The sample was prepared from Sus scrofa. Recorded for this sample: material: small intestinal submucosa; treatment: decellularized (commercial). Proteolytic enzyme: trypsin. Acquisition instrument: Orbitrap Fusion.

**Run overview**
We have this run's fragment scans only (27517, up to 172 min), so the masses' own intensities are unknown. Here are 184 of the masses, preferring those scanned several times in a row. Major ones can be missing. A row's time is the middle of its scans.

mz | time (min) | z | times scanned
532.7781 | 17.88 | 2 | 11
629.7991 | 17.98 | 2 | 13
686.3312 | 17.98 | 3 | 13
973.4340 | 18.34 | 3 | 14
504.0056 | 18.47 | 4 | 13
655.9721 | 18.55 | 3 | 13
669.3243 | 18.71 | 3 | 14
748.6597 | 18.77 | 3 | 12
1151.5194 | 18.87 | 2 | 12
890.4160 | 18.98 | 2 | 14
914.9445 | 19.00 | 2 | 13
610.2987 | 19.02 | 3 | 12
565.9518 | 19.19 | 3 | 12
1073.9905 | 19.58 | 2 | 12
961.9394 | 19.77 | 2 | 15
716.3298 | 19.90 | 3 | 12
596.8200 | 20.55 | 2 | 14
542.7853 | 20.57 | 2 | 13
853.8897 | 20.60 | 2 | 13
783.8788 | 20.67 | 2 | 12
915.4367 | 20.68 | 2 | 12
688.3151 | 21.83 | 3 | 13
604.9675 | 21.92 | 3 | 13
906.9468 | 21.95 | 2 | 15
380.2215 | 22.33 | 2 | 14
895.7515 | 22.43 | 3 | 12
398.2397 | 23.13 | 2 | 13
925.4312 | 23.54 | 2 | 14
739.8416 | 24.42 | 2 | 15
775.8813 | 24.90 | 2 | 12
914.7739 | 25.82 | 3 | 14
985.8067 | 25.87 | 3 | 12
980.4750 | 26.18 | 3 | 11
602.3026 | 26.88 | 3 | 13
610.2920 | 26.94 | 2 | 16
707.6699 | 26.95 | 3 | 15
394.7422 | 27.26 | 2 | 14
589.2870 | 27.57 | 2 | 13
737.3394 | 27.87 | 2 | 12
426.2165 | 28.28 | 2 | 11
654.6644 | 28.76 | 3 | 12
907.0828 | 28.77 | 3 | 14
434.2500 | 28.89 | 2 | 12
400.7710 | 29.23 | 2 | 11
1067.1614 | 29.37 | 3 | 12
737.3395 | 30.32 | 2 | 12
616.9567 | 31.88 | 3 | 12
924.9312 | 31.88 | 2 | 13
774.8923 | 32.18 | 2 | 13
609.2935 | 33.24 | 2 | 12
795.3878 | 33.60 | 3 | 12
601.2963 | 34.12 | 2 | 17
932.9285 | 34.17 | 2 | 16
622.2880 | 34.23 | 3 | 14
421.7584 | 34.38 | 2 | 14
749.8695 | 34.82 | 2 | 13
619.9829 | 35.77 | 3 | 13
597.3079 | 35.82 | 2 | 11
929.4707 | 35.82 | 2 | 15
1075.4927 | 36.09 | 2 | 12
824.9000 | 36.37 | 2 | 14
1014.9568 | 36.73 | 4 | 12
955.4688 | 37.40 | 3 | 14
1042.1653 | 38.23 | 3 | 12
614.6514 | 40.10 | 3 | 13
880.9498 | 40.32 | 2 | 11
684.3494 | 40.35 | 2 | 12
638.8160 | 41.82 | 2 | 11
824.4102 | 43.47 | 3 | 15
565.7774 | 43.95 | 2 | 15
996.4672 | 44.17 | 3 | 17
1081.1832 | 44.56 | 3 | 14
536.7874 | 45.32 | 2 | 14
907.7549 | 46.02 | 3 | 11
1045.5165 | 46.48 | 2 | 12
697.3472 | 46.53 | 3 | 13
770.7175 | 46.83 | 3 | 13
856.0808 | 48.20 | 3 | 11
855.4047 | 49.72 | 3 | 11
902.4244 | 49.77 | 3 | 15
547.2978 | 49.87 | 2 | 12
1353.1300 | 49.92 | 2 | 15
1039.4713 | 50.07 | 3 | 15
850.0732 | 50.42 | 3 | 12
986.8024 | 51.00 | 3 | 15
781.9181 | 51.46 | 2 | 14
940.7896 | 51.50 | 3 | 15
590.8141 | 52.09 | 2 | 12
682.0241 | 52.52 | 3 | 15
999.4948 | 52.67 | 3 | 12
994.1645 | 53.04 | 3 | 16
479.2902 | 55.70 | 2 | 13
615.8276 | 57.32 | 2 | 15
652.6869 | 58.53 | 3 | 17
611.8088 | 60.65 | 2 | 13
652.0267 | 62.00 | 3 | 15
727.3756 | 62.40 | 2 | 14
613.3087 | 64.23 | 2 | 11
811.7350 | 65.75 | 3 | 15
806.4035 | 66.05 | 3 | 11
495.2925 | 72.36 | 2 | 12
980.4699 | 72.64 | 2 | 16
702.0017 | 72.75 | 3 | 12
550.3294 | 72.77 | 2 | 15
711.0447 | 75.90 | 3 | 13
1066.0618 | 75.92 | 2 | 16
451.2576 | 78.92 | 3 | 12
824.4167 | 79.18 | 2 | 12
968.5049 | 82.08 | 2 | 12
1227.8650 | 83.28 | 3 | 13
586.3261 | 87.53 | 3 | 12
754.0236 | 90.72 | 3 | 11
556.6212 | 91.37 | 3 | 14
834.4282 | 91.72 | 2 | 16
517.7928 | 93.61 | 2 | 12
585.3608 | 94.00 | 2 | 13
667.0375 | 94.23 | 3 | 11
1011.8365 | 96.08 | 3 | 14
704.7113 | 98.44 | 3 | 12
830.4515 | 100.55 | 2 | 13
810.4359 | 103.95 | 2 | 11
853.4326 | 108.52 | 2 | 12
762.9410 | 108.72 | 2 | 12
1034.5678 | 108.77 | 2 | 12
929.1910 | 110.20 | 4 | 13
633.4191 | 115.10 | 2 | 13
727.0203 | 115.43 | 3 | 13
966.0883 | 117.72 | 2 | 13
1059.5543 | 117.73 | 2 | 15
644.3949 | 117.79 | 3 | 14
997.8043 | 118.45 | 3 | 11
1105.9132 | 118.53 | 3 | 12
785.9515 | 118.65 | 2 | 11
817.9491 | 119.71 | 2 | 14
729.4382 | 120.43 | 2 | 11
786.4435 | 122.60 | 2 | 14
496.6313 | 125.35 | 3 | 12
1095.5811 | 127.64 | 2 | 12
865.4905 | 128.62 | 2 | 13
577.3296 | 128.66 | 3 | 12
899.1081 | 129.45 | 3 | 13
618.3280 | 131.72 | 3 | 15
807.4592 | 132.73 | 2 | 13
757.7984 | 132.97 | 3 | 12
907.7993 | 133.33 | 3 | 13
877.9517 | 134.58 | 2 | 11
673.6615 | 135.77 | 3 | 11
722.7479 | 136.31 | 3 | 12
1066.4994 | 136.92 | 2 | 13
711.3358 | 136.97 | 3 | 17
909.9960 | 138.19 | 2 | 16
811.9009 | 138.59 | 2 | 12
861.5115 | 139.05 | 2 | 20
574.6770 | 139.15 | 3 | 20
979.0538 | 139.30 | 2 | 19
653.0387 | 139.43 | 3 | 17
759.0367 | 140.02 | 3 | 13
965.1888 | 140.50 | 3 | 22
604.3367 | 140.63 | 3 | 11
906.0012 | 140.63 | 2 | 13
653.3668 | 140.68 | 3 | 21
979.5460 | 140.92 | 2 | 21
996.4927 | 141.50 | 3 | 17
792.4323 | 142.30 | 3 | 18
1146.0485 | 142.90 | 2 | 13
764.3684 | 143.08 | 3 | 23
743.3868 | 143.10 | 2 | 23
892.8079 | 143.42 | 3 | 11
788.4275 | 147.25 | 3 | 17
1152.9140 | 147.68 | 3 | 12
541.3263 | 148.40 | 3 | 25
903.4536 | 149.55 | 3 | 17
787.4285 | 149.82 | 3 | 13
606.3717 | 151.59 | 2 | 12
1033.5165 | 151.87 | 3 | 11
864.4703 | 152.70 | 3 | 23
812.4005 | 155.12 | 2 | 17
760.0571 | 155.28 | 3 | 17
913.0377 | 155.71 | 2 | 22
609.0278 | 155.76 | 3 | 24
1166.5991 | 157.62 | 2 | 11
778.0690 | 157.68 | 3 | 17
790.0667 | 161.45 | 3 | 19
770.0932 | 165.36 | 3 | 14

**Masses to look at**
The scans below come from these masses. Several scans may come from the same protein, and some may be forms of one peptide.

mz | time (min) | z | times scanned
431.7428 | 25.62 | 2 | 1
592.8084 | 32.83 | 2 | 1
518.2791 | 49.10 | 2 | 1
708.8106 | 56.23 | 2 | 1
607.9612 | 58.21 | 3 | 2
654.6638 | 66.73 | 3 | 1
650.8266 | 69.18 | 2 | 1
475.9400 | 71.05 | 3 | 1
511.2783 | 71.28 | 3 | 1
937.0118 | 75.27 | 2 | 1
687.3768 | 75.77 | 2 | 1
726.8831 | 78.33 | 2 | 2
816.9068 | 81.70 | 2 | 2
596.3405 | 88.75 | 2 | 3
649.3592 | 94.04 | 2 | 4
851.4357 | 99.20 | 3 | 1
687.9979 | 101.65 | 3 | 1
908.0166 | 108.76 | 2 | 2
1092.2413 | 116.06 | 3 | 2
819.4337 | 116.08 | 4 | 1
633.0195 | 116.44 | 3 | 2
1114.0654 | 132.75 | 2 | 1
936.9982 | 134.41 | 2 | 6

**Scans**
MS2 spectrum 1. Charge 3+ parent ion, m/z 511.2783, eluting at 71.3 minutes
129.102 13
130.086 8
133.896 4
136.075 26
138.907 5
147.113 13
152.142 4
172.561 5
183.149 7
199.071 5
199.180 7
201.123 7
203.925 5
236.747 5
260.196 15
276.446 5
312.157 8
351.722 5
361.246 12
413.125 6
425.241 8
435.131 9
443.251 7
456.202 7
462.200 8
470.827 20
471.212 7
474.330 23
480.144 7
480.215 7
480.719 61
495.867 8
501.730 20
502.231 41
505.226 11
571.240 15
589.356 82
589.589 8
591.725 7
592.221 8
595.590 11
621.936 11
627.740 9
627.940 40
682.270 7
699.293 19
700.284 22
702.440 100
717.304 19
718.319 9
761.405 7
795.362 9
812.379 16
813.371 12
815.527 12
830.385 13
Call: QKSEDELLDLTLK
Probability: 99%
Matched peaks: 129.102 (y1-18), 130.086 (y1-17), 147.113 (y1), 260.196 (y2), 351.722 (y6(2+)), 361.246 (y3), 443.251 (LDLT internal), 456.202 (b4-17), 474.330 (y4), 571.240 (b5-17), 589.356 (y5), 699.293 (b6-18), 700.284 (b6-17), 702.440 (y6), 717.304 (b6), 812.379 (b7-18), 813.371 (b7-17), 815.527 (y7), 830.385 (b7)

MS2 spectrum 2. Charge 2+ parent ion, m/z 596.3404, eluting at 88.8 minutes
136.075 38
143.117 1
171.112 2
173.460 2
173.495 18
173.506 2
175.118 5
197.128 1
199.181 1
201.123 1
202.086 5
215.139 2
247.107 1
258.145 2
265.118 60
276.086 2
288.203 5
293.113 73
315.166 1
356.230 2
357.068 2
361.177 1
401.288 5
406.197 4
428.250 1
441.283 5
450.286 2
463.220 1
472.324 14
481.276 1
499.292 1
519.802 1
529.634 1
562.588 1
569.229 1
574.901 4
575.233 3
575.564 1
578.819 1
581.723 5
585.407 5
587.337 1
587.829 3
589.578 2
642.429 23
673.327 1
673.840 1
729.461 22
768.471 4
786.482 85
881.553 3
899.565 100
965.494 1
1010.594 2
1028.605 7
Call: YELGSGLAILR
Probability: 99%
Matched peaks: 136.075 (Y immonium), 143.117 (LG-28 internal), 171.112 (LG internal), 175.118 (y1), 258.145 (LGS internal), 265.118 (a2), 288.203 (y2), 293.113 (b2), 315.166 (LGSG internal), 356.230 (y7-18(2+)), 401.288 (y3), 406.197 (b3), 441.283 (y9-18(2+)), 450.286 (y9(2+)), 463.220 (b4), 472.324 (y4), 585.407 (y5), 587.337 (prec-18(2+)), 587.829 (prec-17(2+)), 642.429 (y6), 729.461 (y7), 768.471 (y8-18), 786.482 (y8), 881.553 (y9-18), 899.565 (y9), 1010.594 (y10-18), 1028.605 (y10)

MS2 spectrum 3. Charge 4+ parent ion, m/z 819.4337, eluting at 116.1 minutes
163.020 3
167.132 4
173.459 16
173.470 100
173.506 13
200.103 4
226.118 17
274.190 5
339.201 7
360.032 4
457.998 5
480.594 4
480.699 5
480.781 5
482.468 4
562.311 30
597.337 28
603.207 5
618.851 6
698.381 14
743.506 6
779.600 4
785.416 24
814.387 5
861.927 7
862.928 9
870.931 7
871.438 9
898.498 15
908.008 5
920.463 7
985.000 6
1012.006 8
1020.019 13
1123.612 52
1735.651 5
Call: C[Carboxymethyl]TATNAAGTTQSHVLLLVQALPQISTPPEVR
Probability: 90%
Matched peaks: 200.103 (QA internal), 226.118 (PQ internal), 274.190 (y2), 339.201 (LPQ internal), 562.311 (y10(2+)), 597.337 (y5), 603.207 (b6-17), 618.851 (y11(2+)), 698.381 (y6), 785.416 (y7), 814.387 (b16(2+)), 861.927 (b17-18(2+)), 870.931 (b17(2+)), 871.438 (b17(2+) M+1), 898.498 (y8), 920.463 (b18(2+)), 1020.019 (b20(2+)), 1123.612 (y10)

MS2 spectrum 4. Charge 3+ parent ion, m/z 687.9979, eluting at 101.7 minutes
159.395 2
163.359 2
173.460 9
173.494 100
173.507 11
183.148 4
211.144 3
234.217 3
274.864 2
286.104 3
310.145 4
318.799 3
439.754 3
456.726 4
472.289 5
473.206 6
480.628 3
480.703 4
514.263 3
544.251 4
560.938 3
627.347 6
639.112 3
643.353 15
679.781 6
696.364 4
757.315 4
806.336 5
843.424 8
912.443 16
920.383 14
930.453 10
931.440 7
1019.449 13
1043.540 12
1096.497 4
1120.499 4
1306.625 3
Call: RLEDLSESIVNDFAYM[Dioxidation]K
Probability: 90%
Matched peaks: 310.145 (y2), 456.726 (b8-18(2+)), 473.206 (y3), 514.263 (b4), 544.251 (y4), 627.347 (b5), 696.364 (b6-18), 806.336 (y6), 843.424 (b7), 912.443 (b8-18), 920.383 (y7), 930.453 (b8), 1019.449 (y8), 1043.540 (b9)

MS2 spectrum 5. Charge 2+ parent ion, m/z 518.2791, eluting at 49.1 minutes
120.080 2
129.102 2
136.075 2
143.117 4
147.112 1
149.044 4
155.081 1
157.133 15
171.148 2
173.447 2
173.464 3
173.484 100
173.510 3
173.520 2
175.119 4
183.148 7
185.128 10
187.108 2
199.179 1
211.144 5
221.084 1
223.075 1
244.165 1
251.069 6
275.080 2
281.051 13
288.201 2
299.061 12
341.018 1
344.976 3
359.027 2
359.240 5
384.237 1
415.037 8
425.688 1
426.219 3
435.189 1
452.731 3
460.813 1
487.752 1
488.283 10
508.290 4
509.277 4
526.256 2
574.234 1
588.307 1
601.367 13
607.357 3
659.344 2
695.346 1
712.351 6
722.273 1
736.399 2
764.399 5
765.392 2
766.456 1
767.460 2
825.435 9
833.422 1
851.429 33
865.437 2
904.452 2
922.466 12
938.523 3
Call: LASM[Dioxidation]LEALR
Probability: 90%
Matched peaks: 157.133 (a2), 175.119 (y1), 185.128 (b2), 244.165 (a3), 288.201 (y2), 359.240 (y3), 426.219 (y7(2+)), 435.189 (b4), 452.731 (y8-18(2+)), 488.283 (y4), 509.277 (prec-18(2+)), 601.367 (y5), 764.399 (y6), 833.422 (y7-18), 851.429 (y7), 904.452 (y8-18), 922.466 (y8)

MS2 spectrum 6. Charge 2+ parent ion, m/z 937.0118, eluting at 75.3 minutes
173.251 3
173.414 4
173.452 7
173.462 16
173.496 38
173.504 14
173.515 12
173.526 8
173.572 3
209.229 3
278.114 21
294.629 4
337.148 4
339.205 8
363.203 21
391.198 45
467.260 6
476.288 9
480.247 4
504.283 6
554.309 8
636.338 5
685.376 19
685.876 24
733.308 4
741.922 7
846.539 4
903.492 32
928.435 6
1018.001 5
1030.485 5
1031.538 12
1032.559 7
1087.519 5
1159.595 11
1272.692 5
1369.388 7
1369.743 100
Call: GGYIIPIQQPAVTTTASR
Probability: 90%
Matched peaks: 278.114 (b3), 339.205 (PIQ internal), 363.203 (a4), 391.198 (b4), 467.260 (PIQQ internal), 476.288 (a5), 504.283 (b5), 636.338 (y6), 685.376 (y13(2+)), 685.876 (y13(2+) M+1), 741.922 (y14(2+)), 903.492 (y9), 1272.692 (y12), 1369.743 (y13)

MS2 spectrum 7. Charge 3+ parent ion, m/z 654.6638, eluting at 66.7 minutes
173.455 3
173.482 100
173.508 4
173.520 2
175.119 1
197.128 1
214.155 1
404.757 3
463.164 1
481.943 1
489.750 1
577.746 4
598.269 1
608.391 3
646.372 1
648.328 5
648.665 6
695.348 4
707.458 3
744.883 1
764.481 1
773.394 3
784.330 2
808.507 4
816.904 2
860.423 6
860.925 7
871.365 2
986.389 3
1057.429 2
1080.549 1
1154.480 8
Call: LRLPQVTPADSGEYVC[Carboxymethyl]R
Probability: 99%
Matched peaks: 175.119 (y1), 404.757 (b7(2+)), 577.746 (y10(2+)), 598.269 (y4), 608.391 (b5), 648.665 (prec-18(3+)), 707.458 (b6), 784.330 (y6), 808.507 (b7), 871.365 (y7), 986.389 (y8), 1057.429 (y9), 1154.480 (y10)

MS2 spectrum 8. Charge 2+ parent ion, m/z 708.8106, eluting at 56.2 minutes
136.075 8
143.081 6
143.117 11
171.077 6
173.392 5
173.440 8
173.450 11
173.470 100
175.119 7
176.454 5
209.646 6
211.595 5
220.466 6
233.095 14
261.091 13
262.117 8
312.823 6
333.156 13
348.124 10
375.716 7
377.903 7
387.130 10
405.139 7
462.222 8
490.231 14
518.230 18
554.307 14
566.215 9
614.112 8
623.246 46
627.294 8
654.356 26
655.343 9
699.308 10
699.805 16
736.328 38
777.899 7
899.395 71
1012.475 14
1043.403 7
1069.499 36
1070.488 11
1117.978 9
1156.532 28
Call: M[Oxidation]P[Oxidation]SGLYLGTC[Carboxymethyl]ER
Probability: 90%
Matched peaks: 136.075 (Y immonium), 175.119 (y1), 233.095 (a2), 261.091 (b2), 348.124 (b3), 387.130 (b4-18), 405.139 (b4), 490.231 (a5), 518.230 (b5), 566.215 (y4), 623.246 (y5), 699.805 (prec-18(2+)), 736.328 (y6), 899.395 (y7), 1012.475 (y8), 1069.499 (y9), 1156.532 (y10)

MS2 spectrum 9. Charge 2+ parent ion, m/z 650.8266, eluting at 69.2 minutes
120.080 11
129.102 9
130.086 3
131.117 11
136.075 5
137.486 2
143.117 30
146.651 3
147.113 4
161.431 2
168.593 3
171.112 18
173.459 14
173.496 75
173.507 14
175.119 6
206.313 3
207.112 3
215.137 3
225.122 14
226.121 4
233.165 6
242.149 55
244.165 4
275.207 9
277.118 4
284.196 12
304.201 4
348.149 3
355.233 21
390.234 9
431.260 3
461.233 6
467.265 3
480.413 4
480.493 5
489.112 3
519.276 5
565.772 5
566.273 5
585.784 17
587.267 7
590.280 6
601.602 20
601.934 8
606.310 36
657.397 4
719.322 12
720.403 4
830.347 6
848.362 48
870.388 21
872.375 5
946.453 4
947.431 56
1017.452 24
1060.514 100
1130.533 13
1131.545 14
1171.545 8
Call: AVLFC[Trioxidation]LSEDKK
Probability: 90%
Matched peaks: 120.080 (F immonium), 129.102 (y1-18), 130.086 (y1-17), 143.117 (a2), 147.113 (y1), 171.112 (b2), 275.207 (y2), 284.196 (b3), 390.234 (y3), 431.260 (b4), 519.276 (y4), 565.772 (y9(2+)), 566.273 (y9(2+) M+1), 606.310 (y5), 870.388 (y7), 1017.452 (y8), 1130.533 (y9), 1131.545 (y9 M+1)

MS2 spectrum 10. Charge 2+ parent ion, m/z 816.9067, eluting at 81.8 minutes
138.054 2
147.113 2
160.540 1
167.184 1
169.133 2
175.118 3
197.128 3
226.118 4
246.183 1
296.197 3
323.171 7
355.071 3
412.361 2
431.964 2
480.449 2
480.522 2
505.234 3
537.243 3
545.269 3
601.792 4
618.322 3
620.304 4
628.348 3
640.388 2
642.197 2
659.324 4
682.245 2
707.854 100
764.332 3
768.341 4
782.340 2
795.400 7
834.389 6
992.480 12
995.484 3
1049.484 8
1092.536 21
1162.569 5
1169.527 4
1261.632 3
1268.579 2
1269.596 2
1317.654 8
Call: FAPPQPAEPW[Dioxidation]SFVK
Probability: 85%
Other candidates: other (15%)
Matched peaks: 147.113 (y1), 226.118 (PQ internal), 246.183 (y2), 323.171 (PPQ internal), 601.792 (y10-18(2+)), 620.304 (PPQPAE internal), 659.324 (y11(2+)), 707.854 (y12(2+)), 795.400 (y6), 995.484 (y8), 1092.536 (y9), 1317.654 (y11)

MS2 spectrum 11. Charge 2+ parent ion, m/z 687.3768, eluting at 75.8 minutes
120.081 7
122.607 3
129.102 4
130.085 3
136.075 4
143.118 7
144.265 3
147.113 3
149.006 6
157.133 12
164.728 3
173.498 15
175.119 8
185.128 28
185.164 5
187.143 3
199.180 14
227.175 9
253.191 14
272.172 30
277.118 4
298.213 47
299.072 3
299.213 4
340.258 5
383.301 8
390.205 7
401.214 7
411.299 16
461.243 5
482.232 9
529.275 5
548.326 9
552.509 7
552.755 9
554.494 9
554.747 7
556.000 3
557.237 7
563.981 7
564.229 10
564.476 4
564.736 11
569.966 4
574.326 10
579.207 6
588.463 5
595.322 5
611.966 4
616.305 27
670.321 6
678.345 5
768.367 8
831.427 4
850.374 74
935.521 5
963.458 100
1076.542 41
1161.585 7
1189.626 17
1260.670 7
Call: IALLLM[Dioxidation]ASQEPR
Probability: 90%
Matched peaks: 157.133 (a2), 175.119 (y1), 185.128 (b2), 199.180 (LL-28 internal), 227.175 (LL internal), 272.172 (y2), 298.213 (b3), 340.258 (LLL internal), 383.301 (a4), 390.205 (LLM[Dioxidation] internal), 401.214 (y3), 411.299 (b4), 461.243 (LLM[Dioxidation]A internal), 482.232 (y8(2+)), 529.275 (y4), 595.322 (y10(2+)), 616.305 (y5), 670.321 (y6-17), 850.374 (y7), 963.458 (y8), 1076.542 (y9), 1189.626 (y10), 1260.670 (y11)

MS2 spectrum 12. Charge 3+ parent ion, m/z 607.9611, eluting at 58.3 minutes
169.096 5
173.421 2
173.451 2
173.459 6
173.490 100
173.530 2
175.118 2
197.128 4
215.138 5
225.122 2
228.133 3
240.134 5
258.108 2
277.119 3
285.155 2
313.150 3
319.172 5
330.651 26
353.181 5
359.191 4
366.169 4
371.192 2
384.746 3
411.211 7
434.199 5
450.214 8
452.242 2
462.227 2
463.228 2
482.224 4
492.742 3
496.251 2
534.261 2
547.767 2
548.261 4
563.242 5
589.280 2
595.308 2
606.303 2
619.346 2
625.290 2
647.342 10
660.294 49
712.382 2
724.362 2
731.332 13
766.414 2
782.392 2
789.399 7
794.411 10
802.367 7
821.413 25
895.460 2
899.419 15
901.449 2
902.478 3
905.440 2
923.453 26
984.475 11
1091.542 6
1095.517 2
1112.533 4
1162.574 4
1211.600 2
Call: KEM[Dioxidation]LLFEPAAPEDSGR
Probability: 90%
Matched peaks: 169.096 (PA internal), 175.118 (y1), 240.134 (b2-18), 277.119 (FE internal), 319.172 (y3), 330.651 (y6(2+)), 366.169 (y7(2+)), 434.199 (y4), 450.214 (y9(2+)), 462.227 (b7(2+)), 534.261 (b4), 563.242 (y5), 619.346 (a5), 647.342 (b5), 660.294 (y6), 731.332 (y7), 766.414 (a6), 794.411 (b6), 802.367 (y8), 895.460 (a7), 899.419 (y9), 905.440 (b7-18), 923.453 (b7), 1091.542 (b9), 1162.574 (b10)

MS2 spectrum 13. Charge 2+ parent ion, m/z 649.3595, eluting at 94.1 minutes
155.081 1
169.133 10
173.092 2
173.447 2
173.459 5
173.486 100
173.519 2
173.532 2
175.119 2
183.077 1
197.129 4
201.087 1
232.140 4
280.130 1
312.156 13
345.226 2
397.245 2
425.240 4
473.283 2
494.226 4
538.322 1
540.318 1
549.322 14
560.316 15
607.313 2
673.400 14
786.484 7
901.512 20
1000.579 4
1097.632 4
Call: EAPVDLLSQIGR
Probability: 99%
Matched peaks: 169.133 (PV-28 internal), 173.092 (a2), 175.119 (y1), 183.077 (b2-18), 197.129 (PV internal), 201.087 (b2), 232.140 (y2), 280.130 (b3-18), 312.156 (PVD internal), 345.226 (y3), 425.240 (PVDL internal), 473.283 (y4), 494.226 (b5-18), 538.322 (PVDLL internal), 540.318 (y10-18(2+)), 549.322 (y10(2+)), 560.316 (y5), 607.313 (b6-18), 673.400 (y6), 786.484 (y7), 901.512 (y8), 1000.579 (y9), 1097.632 (y10)

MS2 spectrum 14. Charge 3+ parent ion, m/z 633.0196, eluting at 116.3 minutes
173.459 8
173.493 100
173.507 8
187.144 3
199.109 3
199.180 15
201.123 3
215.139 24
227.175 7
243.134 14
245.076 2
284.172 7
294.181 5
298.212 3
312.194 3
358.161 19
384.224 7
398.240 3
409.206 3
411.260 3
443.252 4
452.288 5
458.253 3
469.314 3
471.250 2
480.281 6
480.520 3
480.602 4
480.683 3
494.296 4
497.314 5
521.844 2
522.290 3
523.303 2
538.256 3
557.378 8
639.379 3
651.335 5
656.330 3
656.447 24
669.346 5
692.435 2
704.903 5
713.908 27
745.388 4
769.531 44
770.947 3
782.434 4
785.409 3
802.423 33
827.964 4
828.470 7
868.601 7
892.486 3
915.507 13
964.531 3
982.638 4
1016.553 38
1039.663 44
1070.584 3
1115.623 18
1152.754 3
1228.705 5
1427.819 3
Call: IEDLPTLVTLGNSFLHK
Probability: 99%
Matched peaks: 215.139 (a2), 243.134 (b2), 284.172 (y2), 294.181 (LPT-18 internal), 312.194 (LPT internal), 358.161 (b3), 411.260 (PTLV internal), 443.252 (a4), 458.253 (y8(2+)), 471.250 (b4), 651.335 (b6-18), 669.346 (b6), 704.903 (y13-18(2+)), 713.908 (y13(2+)), 782.434 (b7), 802.423 (y7), 827.964 (y15(2+)), 828.470 (y15(2+) M+1), 892.486 (y16(2+)), 915.507 (y8), 964.531 (b9-18), 1016.553 (y9), 1115.623 (y10), 1228.705 (y11)
Apparently also in the isolation window: LLGNVIVVVLAR/2 at m/z 633.42, with 227.175 (b2), 398.240 (b4), 557.378 (y5), 656.447 (y6), 769.531 (y7), 868.601 (y8), 982.638 (y9), 1039.663 (y10), 1152.754 (y11)

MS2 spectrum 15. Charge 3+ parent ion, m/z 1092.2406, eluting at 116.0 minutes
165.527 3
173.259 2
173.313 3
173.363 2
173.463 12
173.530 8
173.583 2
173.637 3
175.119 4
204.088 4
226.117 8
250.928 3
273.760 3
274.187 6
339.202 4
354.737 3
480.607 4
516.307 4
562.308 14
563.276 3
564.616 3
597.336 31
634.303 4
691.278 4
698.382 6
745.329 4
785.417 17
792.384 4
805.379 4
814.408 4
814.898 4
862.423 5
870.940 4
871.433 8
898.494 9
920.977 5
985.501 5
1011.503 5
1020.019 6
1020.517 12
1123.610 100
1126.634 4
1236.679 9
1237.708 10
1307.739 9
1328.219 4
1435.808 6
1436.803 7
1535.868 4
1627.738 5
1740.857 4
Same neutral mass as scan 3, at another charge and at about the same time. The peaks in common include scan 3's b20(2+), y2, y5, y6, y7, y8, y10 and y10(2+).
Call: C[Carboxymethyl]TATNAAGTTQSHVLLLVQALPQISTPPEVR
Probability: 90%
Matched peaks: 175.119 (y1), 226.117 (PQ internal), 274.187 (y2), 339.202 (LPQ internal), 562.308 (y10(2+)), 597.336 (y5), 691.278 (b7), 698.382 (y6), 785.417 (y7), 805.379 (b16-18(2+)), 862.423 (b17-17(2+)), 870.940 (b17(2+)), 898.494 (y8), 1011.503 (b20-17(2+)), 1020.019 (b20(2+)), 1020.517 (b20(2+) M+1), 1123.610 (y10), 1236.679 (y11), 1307.739 (y12), 1328.219 (y25(2+)), 1435.808 (y13), 1436.803 (y13 M+1), 1740.857 (b17)

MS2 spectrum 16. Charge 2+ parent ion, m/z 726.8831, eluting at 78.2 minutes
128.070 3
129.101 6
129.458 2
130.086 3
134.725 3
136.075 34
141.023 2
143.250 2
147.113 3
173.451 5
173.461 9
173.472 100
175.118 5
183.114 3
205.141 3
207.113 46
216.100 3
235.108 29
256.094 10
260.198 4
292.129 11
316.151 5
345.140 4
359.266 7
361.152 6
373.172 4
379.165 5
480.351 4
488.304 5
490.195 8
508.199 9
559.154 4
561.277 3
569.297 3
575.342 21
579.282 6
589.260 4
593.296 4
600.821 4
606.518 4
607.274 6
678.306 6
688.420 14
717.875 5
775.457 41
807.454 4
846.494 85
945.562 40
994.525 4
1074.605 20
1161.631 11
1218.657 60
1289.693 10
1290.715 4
Call: YAGSEVASISEVLK
Probability: 99%
Matched peaks: 129.101 (y1-18), 130.086 (y1-17), 136.075 (Y immonium), 147.113 (y1), 207.113 (a2), 216.100 (AGS internal), 235.108 (b2), 260.198 (y2), 292.129 (b3), 316.151 (SEV internal), 345.140 (AGSE internal), 359.266 (y3), 361.152 (b4-18), 373.172 (GSEV internal), 379.165 (b4), 488.304 (y4), 490.195 (b5-18), 508.199 (b5), 575.342 (y5), 589.260 (b6-18), 600.821 (y12-18(2+)), 607.274 (b6), 678.306 (b7), 688.420 (y6), 717.875 (prec-18(2+)), 775.457 (y7), 846.494 (y8), 945.562 (y9), 1074.605 (y10), 1161.631 (y11), 1218.657 (y12), 1289.693 (y13)

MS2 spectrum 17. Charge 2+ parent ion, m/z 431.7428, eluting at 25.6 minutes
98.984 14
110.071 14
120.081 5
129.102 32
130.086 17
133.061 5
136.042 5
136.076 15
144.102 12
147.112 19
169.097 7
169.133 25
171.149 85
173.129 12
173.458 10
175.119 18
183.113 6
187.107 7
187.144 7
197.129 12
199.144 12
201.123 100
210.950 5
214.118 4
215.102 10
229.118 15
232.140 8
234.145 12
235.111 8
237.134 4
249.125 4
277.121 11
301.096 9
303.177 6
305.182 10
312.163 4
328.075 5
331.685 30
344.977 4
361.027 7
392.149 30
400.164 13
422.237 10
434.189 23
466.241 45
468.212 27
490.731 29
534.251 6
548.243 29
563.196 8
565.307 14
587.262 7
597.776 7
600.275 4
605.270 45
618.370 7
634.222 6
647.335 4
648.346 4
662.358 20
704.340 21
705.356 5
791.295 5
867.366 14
Call: LSPVYAGR
Probability: 99%
Matched peaks: 136.076 (Y immonium), 173.129 (a2), 175.119 (y1), 183.113 (b2-18), 201.123 (b2), 232.140 (y2), 303.177 (y3), 331.685 (y6(2+)), 466.241 (y4), 565.307 (y5), 662.358 (y6)

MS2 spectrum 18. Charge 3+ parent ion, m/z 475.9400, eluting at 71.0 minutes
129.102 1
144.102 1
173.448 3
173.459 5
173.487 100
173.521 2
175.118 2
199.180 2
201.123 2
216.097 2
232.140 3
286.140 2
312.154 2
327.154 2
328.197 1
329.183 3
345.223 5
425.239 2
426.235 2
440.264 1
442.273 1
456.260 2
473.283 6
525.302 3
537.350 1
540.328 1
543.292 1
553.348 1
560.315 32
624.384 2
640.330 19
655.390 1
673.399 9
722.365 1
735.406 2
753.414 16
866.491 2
Compared with scan 13, this peptide measures about 128.09 Da heavier. Shared peaks include that scan's y1, y2, y3, y4, y5 and y6. Moved by the same mass: that scan's b2 to 329.183 (b3 here).
Call: KEAPVDLLSQIGR
Probability: 99%
Matched peaks: 175.118 (y1), 201.123 (LS internal), 216.097 (SQ internal), 232.140 (y2), 312.154 (b3-17), 328.197 (y3-17), 329.183 (b3), 345.223 (y3), 425.239 (b8-17(2+)), 426.235 (b4), 456.260 (y4-17), 473.283 (y4), 525.302 (b5), 543.292 (y5-17), 560.315 (y5), 640.330 (b6), 655.390 (y6-18), 673.399 (y6), 735.406 (b7-18), 753.414 (b7), 866.491 (b8)

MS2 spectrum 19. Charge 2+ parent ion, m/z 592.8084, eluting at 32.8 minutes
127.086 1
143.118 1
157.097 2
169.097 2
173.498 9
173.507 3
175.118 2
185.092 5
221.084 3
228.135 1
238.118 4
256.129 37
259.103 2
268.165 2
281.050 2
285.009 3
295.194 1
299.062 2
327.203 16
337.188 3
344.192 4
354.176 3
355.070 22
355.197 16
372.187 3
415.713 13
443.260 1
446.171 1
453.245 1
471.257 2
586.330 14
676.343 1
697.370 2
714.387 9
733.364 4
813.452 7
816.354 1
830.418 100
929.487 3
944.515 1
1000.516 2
Call: SPAVPGGAM[Oxidation]P[Oxidation]IR
Probability: 70%
Other candidates: other (30%)
Matched peaks: 157.097 (a2), 169.097 (PA internal), 175.118 (y1), 185.092 (b2), 228.135 (a3), 238.118 (b3-18), 256.129 (b3), 268.165 (PAV internal), 327.203 (a4), 337.188 (b4-18), 355.197 (b4), 415.713 (y8(2+)), 676.343 (y6), 733.364 (y7), 830.418 (y8), 929.487 (y9), 1000.516 (y10)

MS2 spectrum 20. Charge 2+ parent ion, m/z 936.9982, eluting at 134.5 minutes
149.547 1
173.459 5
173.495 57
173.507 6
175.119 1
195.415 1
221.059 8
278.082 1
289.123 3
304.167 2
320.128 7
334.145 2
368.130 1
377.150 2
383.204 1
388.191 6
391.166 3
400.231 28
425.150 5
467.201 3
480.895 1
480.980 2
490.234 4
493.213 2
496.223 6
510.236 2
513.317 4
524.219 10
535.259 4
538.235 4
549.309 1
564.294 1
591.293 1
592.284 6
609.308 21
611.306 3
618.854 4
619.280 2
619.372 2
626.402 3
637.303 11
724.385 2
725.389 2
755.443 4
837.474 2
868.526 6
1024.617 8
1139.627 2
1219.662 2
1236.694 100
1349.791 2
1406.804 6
Call: GM[Dioxidation]VFGIPDGVLELIPQR
Probability: 90%
Matched peaks: 175.119 (y1), 221.059 (b2), 304.167 (VFG internal), 320.128 (b3), 383.204 (y3-17), 400.231 (y3), 467.201 (b4), 496.223 (a5), 513.317 (y4), 524.219 (b5), 609.308 (a6), 611.306 (PDGVLE internal), 618.854 (y11(2+)), 626.402 (y5), 637.303 (b6), 755.443 (y6), 868.526 (y7), 1024.617 (y9), 1219.662 (y11-17), 1236.694 (y11), 1349.791 (y12), 1406.804 (y13)

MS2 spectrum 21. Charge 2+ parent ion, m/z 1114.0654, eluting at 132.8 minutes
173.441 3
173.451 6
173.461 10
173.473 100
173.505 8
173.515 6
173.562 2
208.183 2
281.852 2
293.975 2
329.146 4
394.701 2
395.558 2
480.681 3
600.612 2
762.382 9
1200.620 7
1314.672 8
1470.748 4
Call: NDVLDSLGVNPDLLPEDFVR
Probability: 90%
Matched peaks: 329.146 (b3), 762.382 (y6), 1200.620 (y10), 1314.672 (y11), 1470.748 (y13)

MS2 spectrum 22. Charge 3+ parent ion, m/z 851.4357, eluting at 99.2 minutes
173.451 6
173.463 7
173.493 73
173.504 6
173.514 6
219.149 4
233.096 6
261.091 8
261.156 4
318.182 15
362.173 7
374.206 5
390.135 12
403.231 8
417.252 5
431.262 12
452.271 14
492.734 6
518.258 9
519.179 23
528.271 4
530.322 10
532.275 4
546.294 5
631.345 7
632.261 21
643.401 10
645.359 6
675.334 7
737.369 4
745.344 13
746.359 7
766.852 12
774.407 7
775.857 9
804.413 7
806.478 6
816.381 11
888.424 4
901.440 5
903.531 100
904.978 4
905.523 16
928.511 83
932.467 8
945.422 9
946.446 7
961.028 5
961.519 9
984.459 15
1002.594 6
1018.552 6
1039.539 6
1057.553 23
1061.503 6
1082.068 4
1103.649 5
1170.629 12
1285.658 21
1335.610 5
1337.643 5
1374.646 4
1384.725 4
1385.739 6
Call: M[Dioxidation]PEEILAEKDFNTVPYIVGINK
Probability: 90%
Matched peaks: 233.096 (a2), 261.091 (b2), 261.156 (y2), 374.206 (PYI internal), 390.135 (b3), 431.262 (y4), 452.271 (y8(2+)), 519.179 (b4), 632.261 (b5), 745.344 (b6), 766.852 (b13-18(2+)), 775.857 (b13(2+)), 806.478 (y7), 816.381 (b7), 903.531 (y8), 945.422 (b8), 946.446 (b16-18(2+)), 961.028 (y17(2+)), 1002.594 (y9), 1103.649 (y10), 1335.610 (b11)

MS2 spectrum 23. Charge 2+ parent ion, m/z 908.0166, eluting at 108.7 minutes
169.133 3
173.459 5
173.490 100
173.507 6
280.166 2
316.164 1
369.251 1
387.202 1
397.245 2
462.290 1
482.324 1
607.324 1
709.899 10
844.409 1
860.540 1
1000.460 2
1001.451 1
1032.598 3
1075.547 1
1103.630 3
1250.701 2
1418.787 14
Call: ISPVPAFAGDTIALTITK
Probability: 90%
Matched peaks: 280.166 (b3-18), 316.164 (PAF internal), 369.251 (a4), 387.202 (PAFA internal), 397.245 (b4), 462.290 (y4), 709.899 (y14(2+)), 860.540 (y8), 1032.598 (y10), 1103.630 (y11), 1250.701 (y12), 1418.787 (y14)

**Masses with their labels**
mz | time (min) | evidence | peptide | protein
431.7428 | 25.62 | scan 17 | LSPVYAGR | VWF
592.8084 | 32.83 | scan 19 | SPAVPGGAM[Oxidation]P[Oxidation]IR (uncertain) | Basement membrane-specific heparan sulfate proteoglycan core protein (A0A481BCW8), if the peptide is right
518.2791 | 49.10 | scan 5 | LASM[Dioxidation]LEALR | CAVIN3
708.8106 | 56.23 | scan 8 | M[Oxidation]P[Oxidation]SGLYLGTC[Carboxymethyl]ER | Basement membrane-specific heparan sulfate proteoglycan core protein (A0A481BCW8)
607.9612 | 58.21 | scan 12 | KEM[Dioxidation]LLFEPAAPEDSGR | Basement membrane-specific heparan sulfate proteoglycan core protein (A0A481BCW8)
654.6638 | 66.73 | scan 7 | LRLPQVTPADSGEYVC[Carboxymethyl]R | Basement membrane-specific heparan sulfate proteoglycan core protein (A0A481BCW8)
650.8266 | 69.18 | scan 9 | AVLFC[Trioxidation]LSEDKK | CFL1
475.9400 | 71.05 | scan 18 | KEAPVDLLSQIGR | TMEM109
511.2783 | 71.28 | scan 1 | QKSEDELLDLTLK | Liver carboxylesterase (Q29550)
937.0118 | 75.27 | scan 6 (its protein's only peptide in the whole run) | GGYIIPIQQPAVTTTASR | alpha-glucosidase (A0A8D1LPQ7) (rests on one peptide)
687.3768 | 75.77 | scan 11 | IALLLM[Dioxidation]ASQEPR | VWF
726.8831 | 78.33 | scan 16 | YAGSEVASISEVLK | VWF
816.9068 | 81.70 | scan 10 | FAPPQPAEPW[Dioxidation]SFVK | Liver carboxylesterase (Q29550)
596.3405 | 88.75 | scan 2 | YELGSGLAILR | Basement membrane-specific heparan sulfate proteoglycan core protein (A0A481BCW8)
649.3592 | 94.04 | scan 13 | EAPVDLLSQIGR | TMEM109
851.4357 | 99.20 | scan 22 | M[Dioxidation]PEEILAEKDFNTVPYIVGINK | Liver carboxylesterase (Q29550)
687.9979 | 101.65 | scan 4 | RLEDLSESIVNDFAYM[Dioxidation]K | GOLD domain-containing protein (A0A8D1F049)
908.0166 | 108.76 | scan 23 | ISPVPAFAGDTIALTITK | FBLN2
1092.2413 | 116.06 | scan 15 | C[Carboxymethyl]TATNAAGTTQSHVLLLVQALPQISTPPEVR | Basement membrane-specific heparan sulfate proteoglycan core protein (A0A481BCW8)
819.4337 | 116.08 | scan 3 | C[Carboxymethyl]TATNAAGTTQSHVLLLVQALPQISTPPEVR | Basement membrane-specific heparan sulfate proteoglycan core protein (A0A481BCW8)
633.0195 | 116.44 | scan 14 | IEDLPTLVTLGNSFLHK | VWF
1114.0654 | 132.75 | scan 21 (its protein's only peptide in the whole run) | NDVLDSLGVNPDLLPEDFVR | SAE1 (rests on one peptide)
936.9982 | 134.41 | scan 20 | GM[Dioxidation]VFGIPDGVLELIPQR | Basement membrane-specific heparan sulfate proteoglycan core protein (A0A481BCW8)

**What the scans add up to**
- Scans 1, 10 and 22: 3 peptides of Liver carboxylesterase (Q29550). These scans cover residues 66-79, 288-300 and 331-352 of its 566 residues.
- Scans 2, 3, 7, 8, 12, 15 and 20: 6 peptides of Basement membrane-specific heparan sulfate proteoglycan core protein (A0A481BCW8). These scans cover residues 489-505, 1150-1161, 2501-2517, 3359-3374, 3567-3597 and 4005-4015 of its 4403 residues. Scan 19 may belong here too.
- Scans 11, 14, 16 and 17: 4 peptides of von Willebrand factor (VWF, Q28833). These scans cover residues 186-193, 1019-1032, 1050-1061 and 1523-1539 of its 2482 residues.
- Scans 13 and 18: 2 peptides of Transmembrane protein 109 (TMEM109, A0A8D1B3A9). These scans cover residues 47-59 of its 300 residues.